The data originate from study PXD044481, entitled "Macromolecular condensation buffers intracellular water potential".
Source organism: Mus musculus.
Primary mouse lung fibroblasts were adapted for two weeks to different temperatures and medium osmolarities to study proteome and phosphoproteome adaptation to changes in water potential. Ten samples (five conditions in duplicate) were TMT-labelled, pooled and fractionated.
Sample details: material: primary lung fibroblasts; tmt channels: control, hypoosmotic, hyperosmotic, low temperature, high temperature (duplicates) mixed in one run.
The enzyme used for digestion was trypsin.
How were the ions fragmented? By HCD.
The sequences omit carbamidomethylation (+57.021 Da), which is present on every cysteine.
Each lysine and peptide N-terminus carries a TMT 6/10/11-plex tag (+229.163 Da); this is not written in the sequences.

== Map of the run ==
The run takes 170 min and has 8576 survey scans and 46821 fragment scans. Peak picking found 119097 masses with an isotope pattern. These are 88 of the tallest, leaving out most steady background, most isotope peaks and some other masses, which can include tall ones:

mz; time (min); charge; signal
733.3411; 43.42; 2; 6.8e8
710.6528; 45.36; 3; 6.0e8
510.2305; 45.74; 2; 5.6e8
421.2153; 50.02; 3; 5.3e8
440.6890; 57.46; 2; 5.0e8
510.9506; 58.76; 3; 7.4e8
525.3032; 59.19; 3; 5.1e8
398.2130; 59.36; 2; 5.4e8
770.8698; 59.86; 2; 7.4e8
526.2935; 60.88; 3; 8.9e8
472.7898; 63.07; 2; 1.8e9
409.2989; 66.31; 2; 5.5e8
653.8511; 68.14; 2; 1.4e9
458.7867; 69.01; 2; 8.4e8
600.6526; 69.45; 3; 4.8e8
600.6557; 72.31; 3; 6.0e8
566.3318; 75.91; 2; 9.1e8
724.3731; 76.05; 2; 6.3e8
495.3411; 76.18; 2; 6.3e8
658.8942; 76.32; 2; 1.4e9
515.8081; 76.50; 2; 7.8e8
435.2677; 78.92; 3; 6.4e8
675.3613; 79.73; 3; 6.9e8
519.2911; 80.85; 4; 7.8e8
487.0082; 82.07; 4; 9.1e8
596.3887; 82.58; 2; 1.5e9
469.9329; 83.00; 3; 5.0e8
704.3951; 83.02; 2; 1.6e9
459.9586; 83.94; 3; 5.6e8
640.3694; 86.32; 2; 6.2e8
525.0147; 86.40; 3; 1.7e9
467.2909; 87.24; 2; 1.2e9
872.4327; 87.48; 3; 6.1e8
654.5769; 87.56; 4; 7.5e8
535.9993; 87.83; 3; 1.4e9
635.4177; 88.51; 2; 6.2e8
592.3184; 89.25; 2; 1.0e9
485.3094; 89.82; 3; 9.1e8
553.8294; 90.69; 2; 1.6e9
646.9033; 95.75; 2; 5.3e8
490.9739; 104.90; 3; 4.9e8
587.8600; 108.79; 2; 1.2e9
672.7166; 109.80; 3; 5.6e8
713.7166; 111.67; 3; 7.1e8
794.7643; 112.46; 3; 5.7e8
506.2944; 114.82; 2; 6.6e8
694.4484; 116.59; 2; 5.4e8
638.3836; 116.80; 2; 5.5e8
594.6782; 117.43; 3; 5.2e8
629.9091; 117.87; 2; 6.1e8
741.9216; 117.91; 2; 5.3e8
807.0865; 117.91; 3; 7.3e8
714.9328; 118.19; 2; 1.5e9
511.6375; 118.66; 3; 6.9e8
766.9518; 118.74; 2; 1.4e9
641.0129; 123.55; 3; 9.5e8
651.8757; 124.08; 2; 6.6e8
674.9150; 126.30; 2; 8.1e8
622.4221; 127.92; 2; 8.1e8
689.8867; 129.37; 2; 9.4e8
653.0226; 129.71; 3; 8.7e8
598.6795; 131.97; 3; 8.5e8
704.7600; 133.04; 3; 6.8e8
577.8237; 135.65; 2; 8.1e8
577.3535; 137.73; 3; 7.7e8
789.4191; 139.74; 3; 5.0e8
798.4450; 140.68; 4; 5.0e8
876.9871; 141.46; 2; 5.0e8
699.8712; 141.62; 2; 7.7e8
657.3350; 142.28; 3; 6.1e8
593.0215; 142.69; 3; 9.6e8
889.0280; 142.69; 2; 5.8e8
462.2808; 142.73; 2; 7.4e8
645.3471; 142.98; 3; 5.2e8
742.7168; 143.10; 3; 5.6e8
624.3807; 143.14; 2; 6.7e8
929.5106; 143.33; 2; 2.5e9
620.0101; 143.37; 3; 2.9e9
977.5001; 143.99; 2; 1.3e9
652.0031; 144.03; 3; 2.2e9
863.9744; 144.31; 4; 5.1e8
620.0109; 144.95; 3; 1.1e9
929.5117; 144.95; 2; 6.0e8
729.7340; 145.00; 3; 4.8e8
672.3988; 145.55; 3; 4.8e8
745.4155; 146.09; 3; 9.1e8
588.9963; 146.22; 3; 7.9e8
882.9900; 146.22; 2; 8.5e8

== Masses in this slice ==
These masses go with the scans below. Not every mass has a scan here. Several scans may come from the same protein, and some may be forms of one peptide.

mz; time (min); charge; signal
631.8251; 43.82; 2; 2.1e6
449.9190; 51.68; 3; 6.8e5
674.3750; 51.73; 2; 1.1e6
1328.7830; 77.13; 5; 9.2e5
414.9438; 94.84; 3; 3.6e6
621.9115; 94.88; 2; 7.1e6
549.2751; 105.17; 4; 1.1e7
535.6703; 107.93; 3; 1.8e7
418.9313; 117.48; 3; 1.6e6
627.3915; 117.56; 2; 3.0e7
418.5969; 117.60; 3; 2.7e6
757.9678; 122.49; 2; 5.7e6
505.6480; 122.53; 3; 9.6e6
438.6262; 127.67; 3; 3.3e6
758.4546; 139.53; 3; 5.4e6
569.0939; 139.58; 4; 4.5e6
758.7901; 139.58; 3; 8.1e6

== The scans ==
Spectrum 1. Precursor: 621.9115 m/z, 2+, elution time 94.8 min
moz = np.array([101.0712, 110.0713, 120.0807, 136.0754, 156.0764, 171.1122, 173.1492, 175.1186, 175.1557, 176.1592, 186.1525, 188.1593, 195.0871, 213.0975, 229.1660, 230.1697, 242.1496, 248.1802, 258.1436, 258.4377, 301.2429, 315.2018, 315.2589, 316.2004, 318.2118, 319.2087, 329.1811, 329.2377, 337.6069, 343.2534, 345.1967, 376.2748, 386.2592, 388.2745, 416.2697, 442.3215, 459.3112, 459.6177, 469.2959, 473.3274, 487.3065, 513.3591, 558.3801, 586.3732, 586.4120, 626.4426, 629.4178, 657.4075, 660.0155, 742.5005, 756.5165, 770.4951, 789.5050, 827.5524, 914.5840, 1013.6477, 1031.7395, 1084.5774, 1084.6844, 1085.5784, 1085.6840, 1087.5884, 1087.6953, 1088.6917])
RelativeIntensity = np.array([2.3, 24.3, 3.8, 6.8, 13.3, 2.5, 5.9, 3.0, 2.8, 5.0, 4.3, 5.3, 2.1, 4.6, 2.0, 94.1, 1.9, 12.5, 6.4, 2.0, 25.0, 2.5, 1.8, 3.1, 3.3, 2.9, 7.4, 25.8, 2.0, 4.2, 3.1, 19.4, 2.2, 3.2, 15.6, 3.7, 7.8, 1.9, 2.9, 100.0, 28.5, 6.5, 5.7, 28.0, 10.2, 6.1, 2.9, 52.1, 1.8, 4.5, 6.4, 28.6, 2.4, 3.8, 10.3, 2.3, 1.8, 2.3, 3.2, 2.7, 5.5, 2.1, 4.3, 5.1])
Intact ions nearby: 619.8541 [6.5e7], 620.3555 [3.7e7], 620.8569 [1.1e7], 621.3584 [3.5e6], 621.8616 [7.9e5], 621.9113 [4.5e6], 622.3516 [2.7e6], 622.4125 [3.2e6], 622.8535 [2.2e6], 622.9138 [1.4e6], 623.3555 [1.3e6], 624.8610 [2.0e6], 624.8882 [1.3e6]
Matched peaks: 376.2748 is y1 +K | 473.3274 is y2 +P | 586.4120 is y3 +L | 756.5165 is y5 +VA | 827.5524 is y6 +A | 914.5840 is y7 +S | 329.2377 is b1 +V | 416.2697 is b2 +S | 487.3065 is b3 +A | 586.3732 is b4 +V | 657.4075 is b5 +A | 770.4951 is b6 +L | 469.2959 is b3-H2O | 301.2429 is a1 | 388.2745 is a2 | 459.3112 is a3 | 558.3801 is a4 | 629.4178 is a5 | 742.5005 is a6 | 171.1122 is int(AV) | 242.1496 is int(AVA) | 258.1436 is int(SAV) | 329.1811 is int(SAVA) | 230.1697 is tag ion
Proposed peptide: VSAVALPK [firm, 99%]
Protein: Mediator of RNA polymerase II transcription subunit 16 (Med16, Q6PGF3)

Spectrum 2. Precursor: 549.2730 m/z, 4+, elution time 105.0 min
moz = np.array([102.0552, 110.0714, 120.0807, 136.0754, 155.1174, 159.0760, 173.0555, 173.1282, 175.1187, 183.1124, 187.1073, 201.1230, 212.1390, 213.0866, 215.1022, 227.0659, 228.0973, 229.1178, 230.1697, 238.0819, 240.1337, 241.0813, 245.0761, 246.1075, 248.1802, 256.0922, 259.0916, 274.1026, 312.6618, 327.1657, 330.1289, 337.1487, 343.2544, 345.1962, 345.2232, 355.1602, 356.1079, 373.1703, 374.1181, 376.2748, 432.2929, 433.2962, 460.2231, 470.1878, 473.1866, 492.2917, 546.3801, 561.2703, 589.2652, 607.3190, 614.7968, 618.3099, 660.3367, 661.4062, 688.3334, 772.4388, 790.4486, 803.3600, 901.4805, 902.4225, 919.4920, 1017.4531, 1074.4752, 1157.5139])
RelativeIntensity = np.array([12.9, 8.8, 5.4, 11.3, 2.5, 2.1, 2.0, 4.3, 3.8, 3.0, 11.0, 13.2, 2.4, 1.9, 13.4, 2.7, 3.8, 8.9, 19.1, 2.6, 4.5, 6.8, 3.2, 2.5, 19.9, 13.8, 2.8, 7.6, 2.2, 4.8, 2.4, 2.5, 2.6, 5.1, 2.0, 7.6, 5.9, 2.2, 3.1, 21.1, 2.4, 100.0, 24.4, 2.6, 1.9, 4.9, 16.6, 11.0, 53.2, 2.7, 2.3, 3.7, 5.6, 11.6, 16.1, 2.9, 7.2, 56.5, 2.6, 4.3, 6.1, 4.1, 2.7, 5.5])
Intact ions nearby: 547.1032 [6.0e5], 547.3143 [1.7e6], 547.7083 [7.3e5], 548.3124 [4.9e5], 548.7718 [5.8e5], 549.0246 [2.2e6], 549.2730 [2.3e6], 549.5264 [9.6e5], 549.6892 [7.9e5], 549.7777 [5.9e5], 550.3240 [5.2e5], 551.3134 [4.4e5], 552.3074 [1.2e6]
Matched peaks: 376.2748 is y1 +K | 345.1962 is b1 +D | 460.2231 is b2 +D | 589.2652 is b3 +E | 688.3334 is b4 +V | 803.3600 is b5 +D | 561.2703 is a3 | 660.3367 is a4 | 330.1289 is int(VDD) | 373.1703 is int(GSDI) | 102.0552 is immonium E | 230.1697 is tag ion
Proposed peptide: DDEVDDGNGSDILM(+15.99)PK [good, 90%]
Protein: DNA (cytosine-5)-methyltransferase 3B (Dnmt3b, O88509)

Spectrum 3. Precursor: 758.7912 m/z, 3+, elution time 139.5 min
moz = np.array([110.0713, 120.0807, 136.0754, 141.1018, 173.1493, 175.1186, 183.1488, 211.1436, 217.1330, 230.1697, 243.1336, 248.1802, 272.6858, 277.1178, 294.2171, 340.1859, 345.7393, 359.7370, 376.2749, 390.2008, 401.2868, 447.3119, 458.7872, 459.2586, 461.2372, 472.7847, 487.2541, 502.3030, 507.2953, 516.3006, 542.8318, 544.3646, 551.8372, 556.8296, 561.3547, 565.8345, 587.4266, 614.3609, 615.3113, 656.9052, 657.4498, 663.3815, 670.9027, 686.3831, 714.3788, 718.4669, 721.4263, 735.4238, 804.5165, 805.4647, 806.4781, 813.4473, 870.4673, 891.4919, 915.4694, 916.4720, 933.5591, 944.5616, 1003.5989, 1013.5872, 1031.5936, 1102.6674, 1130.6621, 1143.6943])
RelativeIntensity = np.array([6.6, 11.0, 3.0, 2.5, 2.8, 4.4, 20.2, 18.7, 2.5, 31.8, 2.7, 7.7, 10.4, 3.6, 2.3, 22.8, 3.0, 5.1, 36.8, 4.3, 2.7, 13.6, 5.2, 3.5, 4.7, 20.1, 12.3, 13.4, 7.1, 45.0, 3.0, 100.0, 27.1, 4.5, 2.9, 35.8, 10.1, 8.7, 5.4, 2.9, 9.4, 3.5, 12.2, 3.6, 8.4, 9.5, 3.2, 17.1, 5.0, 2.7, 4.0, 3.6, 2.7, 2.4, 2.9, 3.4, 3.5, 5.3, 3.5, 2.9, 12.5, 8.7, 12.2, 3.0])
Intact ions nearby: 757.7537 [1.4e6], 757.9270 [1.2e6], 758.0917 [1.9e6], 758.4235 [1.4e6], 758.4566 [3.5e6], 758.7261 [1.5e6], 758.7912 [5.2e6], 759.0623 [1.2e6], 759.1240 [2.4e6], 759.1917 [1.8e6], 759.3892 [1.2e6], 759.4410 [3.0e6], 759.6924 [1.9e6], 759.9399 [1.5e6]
Matched peaks: 376.2749 is y1 +K | 447.3119 is y2 +A | 544.3646 is y3 +P | 272.6858 is y3^2 | 657.4498 is y4 +I | 804.5165 is y5 +F | 933.5591 is y6 +E | 1143.6943 is y8 +PL | 587.4266 is b1 +K | 294.2171 is b1^2 | 718.4669 is b2 +M | 359.7370 is b2^2 | 944.5616 is b4 +PE | 472.7847 is b4^2 | 1031.5936 is b5 +S | 516.3006 is b5^2 | 1130.6621 is b6 +V | 565.8345 is b6^2 | 614.3609 is b7^2 +P | 670.9027 is b8^2 +L | 735.4238 is b9^2 +E | 1013.5872 is b5-H2O | 507.2953 is b5-H2O^2 | 556.8296 is b6-H2O^2 | 1003.5989 is a5 | 1102.6674 is a6 | 183.1488 is int(PL-CO) | 211.1436 is int(PL) | 243.1336 is int(LE) | 277.1178 is int(EF) | 340.1859 is int(PLE) | 390.2008 is int(LEF) | 487.2541 is int(PLEF) | 120.0807 is immonium F | 230.1697 is tag ion
Proposed peptide: KMPESVPLEFIPAK at M+1 [firm, 99%]
Protein: Nucleolar complex protein 4 homolog (Noc4l, Q8BHY2)

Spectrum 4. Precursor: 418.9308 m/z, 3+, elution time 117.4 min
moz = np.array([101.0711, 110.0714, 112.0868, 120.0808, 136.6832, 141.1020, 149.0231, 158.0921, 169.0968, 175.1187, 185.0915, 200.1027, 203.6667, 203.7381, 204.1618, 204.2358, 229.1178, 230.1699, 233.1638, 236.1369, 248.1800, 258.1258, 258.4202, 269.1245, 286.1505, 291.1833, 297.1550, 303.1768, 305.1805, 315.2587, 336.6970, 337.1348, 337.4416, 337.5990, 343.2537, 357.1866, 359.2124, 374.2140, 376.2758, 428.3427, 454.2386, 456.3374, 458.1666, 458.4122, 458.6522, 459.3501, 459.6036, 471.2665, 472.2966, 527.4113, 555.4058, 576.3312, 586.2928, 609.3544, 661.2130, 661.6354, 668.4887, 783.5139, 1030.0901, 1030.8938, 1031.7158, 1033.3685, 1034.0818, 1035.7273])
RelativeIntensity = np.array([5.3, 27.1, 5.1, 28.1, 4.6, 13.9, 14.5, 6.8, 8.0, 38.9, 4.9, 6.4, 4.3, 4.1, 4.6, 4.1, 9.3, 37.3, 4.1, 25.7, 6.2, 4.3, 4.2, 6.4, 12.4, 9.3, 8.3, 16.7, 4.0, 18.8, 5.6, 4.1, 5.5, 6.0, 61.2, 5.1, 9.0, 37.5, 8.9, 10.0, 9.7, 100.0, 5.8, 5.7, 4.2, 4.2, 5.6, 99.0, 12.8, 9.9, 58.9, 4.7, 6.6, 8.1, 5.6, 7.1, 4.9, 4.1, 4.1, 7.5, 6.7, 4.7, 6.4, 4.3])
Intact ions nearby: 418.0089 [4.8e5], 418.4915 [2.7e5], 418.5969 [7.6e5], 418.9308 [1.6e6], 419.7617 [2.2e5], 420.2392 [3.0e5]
Matched peaks: 175.1187 is y1 +R | 303.1768 is y2 +Q | 374.2140 is y3 +A | 471.2665 is y4 +P | 236.1369 is y4^2 | 586.2928 is y5 +D | 343.2537 is b1 +L | 456.3374 is b2 +L | 555.4058 is b3 +V | 668.4887 is b4 +L | 783.5139 is b5 +D | 158.0921 is y1-NH3 | 286.1505 is y2-NH3 | 357.1866 is y3-NH3 | 454.2386 is y4-NH3 | 315.2587 is a1 | 428.3427 is a2 | 527.4113 is a3 | 141.1020 is int(PA-CO) | 169.0968 is int(PA) | 200.1027 is int(AQ) | 229.1178 is int(LD) | 297.1550 is int(PAQ) | 101.0711 is immonium Q | 112.0868 is immonium R-NH3 | 230.1699 is tag ion
Proposed peptide: LLVLDPAQR at M+1 [firm, 99%]
Protein: Cyclin-dependent kinase 9 (Cdk9, Q99J95)

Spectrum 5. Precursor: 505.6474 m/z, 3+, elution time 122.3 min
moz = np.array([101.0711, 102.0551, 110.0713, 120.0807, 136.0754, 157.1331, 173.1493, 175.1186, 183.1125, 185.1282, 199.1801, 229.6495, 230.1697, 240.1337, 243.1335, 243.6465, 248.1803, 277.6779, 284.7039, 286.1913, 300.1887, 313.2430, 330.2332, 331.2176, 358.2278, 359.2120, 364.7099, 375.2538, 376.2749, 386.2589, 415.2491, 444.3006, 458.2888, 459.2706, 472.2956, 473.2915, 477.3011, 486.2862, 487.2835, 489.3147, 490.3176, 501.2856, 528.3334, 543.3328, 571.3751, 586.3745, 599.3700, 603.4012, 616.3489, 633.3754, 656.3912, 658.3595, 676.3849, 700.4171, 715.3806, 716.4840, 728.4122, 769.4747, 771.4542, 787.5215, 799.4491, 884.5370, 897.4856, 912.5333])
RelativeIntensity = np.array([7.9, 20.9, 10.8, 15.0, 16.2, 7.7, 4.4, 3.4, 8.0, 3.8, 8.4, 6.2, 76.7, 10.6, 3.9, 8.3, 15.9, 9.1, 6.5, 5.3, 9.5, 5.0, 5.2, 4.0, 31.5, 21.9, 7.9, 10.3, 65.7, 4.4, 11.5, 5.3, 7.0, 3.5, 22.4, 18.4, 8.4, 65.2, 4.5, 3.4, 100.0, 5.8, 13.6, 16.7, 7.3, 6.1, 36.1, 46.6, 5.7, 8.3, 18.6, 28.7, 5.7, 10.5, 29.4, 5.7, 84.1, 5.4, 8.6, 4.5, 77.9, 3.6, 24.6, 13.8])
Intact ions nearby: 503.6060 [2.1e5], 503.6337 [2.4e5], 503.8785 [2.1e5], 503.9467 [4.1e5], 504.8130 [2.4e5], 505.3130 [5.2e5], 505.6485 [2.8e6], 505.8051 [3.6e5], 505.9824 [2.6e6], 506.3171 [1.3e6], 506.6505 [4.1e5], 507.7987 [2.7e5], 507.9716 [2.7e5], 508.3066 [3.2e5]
Matched peaks: 376.2749 is y1 +K | 490.3176 is y2 +N | 603.4012 is y3 +L | 716.4840 is y4 +L | 787.5215 is y5 +A | 358.2278 is b1 +Q | 486.2862 is b2 +Q | 599.3700 is b3 +L | 728.4122 is b4 +E | 799.4491 is b5 +A | 912.5333 is b6 +L | 473.2915 is y2-NH3 | 586.3745 is y3-NH3 | 330.2332 is a1 | 458.2888 is a2 | 571.3751 is a3 | 700.4171 is a4 | 771.4542 is a5 | 884.5370 is a6 | 157.1331 is int(AL-CO) | 185.1282 is int(AL) | 243.1335 is int(LE) | 101.0711 is immonium Q | 102.0551 is immonium E | 230.1697 is tag ion
Proposed peptide: QQLEALLNK [firm, 99%]
Protein: N-alpha-acetyltransferase 38, NatC auxiliary subunit (Naa38, Q9D2U5)

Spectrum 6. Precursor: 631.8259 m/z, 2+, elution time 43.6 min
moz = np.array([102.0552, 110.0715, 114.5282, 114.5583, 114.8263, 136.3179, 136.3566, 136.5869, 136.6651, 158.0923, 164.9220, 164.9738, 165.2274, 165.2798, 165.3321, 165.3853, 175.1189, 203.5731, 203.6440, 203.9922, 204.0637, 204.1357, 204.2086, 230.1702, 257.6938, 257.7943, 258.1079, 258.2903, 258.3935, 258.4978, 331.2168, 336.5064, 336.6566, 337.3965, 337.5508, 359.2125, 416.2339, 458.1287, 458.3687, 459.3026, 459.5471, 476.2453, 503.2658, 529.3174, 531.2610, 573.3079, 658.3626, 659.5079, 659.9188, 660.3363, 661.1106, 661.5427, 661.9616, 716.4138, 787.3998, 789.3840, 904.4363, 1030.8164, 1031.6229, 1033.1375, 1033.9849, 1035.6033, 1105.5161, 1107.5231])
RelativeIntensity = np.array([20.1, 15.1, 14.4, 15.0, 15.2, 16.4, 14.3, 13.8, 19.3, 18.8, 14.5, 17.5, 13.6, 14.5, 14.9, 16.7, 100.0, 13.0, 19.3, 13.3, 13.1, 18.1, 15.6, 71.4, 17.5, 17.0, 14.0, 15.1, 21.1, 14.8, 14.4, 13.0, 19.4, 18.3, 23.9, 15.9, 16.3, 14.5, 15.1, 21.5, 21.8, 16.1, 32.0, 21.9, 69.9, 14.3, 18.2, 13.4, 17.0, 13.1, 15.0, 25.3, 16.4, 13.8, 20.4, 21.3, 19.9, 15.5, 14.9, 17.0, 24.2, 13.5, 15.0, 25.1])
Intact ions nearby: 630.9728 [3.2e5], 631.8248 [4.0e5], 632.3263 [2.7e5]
Matched peaks: 175.1189 is y1 +R | 476.2453 is y4 +TAE | 904.4363 is y8 | 359.2125 is b1 +E | 416.2339 is b2 +G | 529.3174 is b3 +I | 658.3626 is b4 +E | 787.3998 is b5 +E | 158.0923 is y1-NH3 | 331.2168 is a1 | 102.0552 is immonium E | 230.1702 is tag ion
Proposed peptide: EGIEETAER [firm, 99%]
Protein: S1 RNA-binding domain-containing protein 1 (Srbd1, Q497V5)

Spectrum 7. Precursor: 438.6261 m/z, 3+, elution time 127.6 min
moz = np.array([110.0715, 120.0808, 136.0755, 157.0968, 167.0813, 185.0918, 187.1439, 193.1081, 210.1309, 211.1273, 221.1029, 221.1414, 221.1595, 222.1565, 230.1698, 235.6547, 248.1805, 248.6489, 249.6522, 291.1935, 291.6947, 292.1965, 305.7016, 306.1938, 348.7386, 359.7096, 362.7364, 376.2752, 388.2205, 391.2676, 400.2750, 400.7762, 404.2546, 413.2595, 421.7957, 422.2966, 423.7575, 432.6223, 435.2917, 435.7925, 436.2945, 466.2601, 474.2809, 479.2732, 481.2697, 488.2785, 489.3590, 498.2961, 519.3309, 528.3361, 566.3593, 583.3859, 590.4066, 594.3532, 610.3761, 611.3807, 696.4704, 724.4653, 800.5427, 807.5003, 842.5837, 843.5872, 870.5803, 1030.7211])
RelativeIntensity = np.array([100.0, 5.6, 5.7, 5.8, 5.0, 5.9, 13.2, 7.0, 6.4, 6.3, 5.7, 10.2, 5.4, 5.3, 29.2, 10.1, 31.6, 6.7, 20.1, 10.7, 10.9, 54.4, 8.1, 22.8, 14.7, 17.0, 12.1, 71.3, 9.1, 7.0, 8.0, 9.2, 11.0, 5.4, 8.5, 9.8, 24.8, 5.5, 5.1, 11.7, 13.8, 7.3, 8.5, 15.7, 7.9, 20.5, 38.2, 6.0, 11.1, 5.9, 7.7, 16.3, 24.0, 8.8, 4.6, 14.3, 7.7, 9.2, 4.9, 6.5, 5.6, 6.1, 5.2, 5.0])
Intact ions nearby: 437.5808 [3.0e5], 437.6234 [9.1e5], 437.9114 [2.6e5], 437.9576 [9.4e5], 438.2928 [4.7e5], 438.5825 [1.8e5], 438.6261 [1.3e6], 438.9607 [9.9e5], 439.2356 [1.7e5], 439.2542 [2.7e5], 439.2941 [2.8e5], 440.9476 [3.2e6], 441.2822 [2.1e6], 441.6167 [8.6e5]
Matched peaks: 376.2752 is y1 +K | 489.3590 is y2 +I | 590.4066 is y3 +T | 800.5427 is y5 +IP | 400.7762 is y5^2 | 724.4653 is b5 | 362.7364 is b5^2 | 413.2595 is b6^2 +T | 807.5003 is b6-H2O | 404.2546 is b6-H2O^2 | 696.4704 is a5 | 432.6223 is parent-H2O^3 | 230.1698 is tag ion
Proposed peptide: GARIPTIK [speculative, 35%] / GARPITIK [speculative, 10%] / none of these [tentative, 55%]
Two adjacent residues could be the other way round.
Protein: ABC-type organic anion transporter ABCA8A (Abca8a, Q8K442), if the peptide is right

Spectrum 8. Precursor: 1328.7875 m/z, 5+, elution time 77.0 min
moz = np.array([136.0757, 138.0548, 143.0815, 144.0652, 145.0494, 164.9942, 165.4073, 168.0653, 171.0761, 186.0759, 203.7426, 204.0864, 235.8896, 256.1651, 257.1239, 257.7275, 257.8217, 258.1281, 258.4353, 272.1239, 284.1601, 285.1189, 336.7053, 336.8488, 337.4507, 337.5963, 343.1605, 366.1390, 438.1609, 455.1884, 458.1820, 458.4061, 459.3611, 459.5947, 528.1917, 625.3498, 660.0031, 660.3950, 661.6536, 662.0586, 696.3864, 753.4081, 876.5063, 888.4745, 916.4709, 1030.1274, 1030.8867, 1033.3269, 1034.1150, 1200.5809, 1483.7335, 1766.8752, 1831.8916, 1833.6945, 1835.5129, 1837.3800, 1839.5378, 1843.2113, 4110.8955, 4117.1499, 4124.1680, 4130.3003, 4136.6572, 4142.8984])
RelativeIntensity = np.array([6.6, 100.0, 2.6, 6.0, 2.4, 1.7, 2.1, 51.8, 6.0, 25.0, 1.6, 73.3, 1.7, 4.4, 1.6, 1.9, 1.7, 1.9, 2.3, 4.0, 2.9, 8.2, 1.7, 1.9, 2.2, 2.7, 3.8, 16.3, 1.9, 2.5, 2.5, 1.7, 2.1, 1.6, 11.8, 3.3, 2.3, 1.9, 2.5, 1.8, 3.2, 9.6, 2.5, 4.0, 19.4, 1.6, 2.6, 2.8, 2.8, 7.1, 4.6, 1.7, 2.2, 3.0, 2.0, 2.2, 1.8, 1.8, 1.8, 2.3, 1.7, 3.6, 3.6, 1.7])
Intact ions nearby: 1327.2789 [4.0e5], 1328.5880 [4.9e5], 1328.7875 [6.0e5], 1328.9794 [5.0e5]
Matched peaks: nothing assigned
Proposed peptide: none found

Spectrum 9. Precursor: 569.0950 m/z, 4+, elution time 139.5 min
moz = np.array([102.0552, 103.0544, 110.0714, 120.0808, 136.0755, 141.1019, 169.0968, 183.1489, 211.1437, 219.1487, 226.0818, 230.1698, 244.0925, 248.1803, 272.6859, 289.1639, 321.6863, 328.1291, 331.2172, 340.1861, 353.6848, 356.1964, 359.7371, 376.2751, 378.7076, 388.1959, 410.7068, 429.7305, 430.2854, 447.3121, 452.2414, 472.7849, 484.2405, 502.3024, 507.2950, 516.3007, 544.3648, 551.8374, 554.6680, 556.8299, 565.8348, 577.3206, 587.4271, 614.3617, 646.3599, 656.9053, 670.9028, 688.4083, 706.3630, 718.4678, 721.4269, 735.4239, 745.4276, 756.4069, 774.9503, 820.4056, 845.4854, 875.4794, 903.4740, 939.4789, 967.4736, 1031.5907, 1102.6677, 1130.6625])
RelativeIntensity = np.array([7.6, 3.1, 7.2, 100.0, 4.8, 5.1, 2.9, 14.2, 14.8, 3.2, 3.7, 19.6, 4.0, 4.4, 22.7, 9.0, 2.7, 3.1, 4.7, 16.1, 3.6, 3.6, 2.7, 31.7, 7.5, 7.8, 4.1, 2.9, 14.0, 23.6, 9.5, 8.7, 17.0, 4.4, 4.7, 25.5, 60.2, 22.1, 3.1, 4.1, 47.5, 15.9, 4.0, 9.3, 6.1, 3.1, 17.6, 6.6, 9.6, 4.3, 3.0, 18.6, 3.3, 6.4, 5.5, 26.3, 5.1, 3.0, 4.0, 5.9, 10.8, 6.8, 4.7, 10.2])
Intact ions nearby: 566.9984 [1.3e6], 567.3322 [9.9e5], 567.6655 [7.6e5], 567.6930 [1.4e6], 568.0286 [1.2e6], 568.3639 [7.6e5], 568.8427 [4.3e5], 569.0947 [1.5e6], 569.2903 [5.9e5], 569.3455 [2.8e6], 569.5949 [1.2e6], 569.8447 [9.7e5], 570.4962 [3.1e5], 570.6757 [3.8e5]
Matched peaks: 376.2751 is y1 +K | 447.3121 is y2 +A | 544.3648 is y3 +P | 272.6859 is y3^2 | 587.4271 is b1 +K | 718.4678 is b2 +M | 359.7371 is b2^2 | 472.7849 is b4^2 +PE | 1031.5907 is b5 +S | 516.3007 is b5^2 | 1130.6625 is b6 +V | 565.8348 is b6^2 | 614.3617 is b7^2 +P | 670.9028 is b8^2 +L | 735.4239 is b9^2 +E | 430.2854 is y2-NH3 | 507.2950 is b5-H2O^2 | 556.8299 is b6-H2O^2 | 1102.6677 is a6 | 141.1019 is int(PA-CO) | 169.0968 is int(PA) | 183.1489 is int(PL-CO) | 211.1437 is int(PL) | 340.1861 is int(PLE) | 102.0552 is immonium E | 120.0808 is immonium F | 230.1698 is tag ion
Proposed peptide: KMPESVPLEFIPAK [firm, 99%]
Protein: Nucleolar complex protein 4 homolog (Noc4l, Q8BHY2)

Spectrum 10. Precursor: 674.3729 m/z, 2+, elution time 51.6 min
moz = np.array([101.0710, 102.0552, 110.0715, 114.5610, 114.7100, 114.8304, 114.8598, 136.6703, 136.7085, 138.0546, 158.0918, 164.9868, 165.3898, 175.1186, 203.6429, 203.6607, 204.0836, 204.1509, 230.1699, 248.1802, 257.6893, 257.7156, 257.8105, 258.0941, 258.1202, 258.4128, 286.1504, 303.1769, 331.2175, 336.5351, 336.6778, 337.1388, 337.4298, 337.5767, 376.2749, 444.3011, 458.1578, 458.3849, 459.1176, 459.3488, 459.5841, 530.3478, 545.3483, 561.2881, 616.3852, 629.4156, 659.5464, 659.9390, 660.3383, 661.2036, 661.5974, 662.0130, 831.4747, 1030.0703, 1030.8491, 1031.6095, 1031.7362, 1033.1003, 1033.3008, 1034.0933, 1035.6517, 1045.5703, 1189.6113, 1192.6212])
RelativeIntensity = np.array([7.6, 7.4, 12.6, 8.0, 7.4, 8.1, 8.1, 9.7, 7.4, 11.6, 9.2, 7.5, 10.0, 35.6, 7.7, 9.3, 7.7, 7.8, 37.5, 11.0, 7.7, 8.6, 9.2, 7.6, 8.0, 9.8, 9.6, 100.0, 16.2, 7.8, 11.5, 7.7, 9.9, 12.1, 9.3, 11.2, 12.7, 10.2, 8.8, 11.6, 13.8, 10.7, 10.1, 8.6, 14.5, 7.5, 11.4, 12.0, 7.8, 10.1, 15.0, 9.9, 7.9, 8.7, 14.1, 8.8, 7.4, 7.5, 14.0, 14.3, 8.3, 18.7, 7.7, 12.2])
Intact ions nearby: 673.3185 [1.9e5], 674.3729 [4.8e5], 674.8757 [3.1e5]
Matched peaks: 175.1186 is y1 +R | 303.1769 is y2 +Q | 331.2175 is b1 +T | 444.3011 is b2 +L | 545.3483 is b3 +T | 616.3852 is b4 +A | 831.4747 is b6 +SQ | 1045.5703 is b8 +VD | 158.0918 is y1-NH3 | 286.1504 is y2-NH3 | 101.0710 is immonium Q | 230.1699 is tag ion
Proposed peptide: TLTASQVDQR [firm, 99%]
Protein: TBC1 domain family member 2A (Tbc1d2, B1AVH7)

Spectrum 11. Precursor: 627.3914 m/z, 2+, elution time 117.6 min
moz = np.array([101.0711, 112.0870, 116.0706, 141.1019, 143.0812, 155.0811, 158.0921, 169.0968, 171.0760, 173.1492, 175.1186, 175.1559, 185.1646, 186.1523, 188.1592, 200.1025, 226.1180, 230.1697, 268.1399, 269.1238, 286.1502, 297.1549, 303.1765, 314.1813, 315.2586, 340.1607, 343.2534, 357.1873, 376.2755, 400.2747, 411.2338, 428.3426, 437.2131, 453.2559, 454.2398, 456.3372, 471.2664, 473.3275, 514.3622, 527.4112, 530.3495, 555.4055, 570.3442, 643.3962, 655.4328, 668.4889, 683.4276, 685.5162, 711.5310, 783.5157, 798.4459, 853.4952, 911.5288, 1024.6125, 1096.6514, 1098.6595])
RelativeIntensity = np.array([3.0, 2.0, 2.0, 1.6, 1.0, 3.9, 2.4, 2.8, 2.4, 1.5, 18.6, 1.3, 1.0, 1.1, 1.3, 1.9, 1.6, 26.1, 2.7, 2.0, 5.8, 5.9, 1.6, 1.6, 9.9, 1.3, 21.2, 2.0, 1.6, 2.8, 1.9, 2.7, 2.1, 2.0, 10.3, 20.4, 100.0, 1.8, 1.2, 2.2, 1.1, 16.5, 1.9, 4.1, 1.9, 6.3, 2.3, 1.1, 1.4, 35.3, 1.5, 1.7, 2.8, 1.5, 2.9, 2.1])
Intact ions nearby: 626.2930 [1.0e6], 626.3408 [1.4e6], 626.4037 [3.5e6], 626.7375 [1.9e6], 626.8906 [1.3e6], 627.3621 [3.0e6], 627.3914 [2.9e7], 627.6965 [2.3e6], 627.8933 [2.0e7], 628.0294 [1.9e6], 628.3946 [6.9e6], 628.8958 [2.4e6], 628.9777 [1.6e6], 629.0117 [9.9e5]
Matched peaks: 175.1186 is y1 +R | 303.1765 is y2 +Q | 471.2664 is y4 +PA | 798.4459 is y7 +VLD | 911.5288 is y8 +L | 343.2534 is b1 +L | 456.3372 is b2 +L | 555.4055 is b3 +V | 668.4889 is b4 +L | 783.5157 is b5 +D | 158.0921 is y1-NH3 | 286.1502 is y2-NH3 | 357.1873 is y3-NH3 | 453.2559 is y4-H2O | 454.2398 is y4-NH3 | 315.2586 is a1 | 428.3426 is a2 | 527.4112 is a3 | 141.1019 is int(PA-CO) | 169.0968 is int(PA) | 200.1025 is int(AQ) | 297.1549 is int(PAQ) | 101.0711 is immonium Q | 112.0870 is immonium R-NH3 | 230.1697 is tag ion
Proposed peptide: LLVLDPAQR [firm, 99%]
Protein: Cyclin-dependent kinase 9 (Cdk9, Q99J95)

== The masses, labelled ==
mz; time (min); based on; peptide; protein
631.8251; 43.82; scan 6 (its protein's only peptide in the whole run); EGIEETAER; Srbd1 (rests on one peptide)
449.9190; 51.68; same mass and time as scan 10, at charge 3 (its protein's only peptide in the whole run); TLTASQVDQR; Tbc1d2 (rests on one peptide)
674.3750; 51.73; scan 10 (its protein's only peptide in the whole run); TLTASQVDQR; Tbc1d2 (rests on one peptide)
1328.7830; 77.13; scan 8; no label; -
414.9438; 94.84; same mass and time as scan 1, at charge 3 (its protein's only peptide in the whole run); VSAVALPK; Med16 (rests on one peptide)
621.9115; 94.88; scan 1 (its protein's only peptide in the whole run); VSAVALPK; Med16 (rests on one peptide)
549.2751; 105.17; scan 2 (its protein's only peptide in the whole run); DDEVDDGNGSDILM(+15.99)PK; Dnmt3b (rests on one peptide)
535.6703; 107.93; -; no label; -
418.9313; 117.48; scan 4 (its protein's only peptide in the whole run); LLVLDPAQR at M+1; Cdk9 (rests on one peptide)
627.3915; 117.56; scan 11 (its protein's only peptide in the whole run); LLVLDPAQR; Cdk9 (rests on one peptide)
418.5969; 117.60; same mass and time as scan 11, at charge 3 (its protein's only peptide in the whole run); LLVLDPAQR; Cdk9 (rests on one peptide)
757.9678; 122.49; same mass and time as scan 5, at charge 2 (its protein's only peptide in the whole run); QQLEALLNK; Naa38 (rests on one peptide)
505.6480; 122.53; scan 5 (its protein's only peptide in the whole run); QQLEALLNK; Naa38 (rests on one peptide)
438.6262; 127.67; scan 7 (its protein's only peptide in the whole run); GARIPTIK (only a guess); Abca8a, if the peptide is right (rests on one peptide)
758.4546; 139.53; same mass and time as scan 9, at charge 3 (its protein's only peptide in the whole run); KMPESVPLEFIPAK; Noc4l (rests on one peptide)
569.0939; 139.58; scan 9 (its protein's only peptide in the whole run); KMPESVPLEFIPAK; Noc4l (rests on one peptide)
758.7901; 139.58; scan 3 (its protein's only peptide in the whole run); KMPESVPLEFIPAK at M+1; Noc4l (rests on one peptide)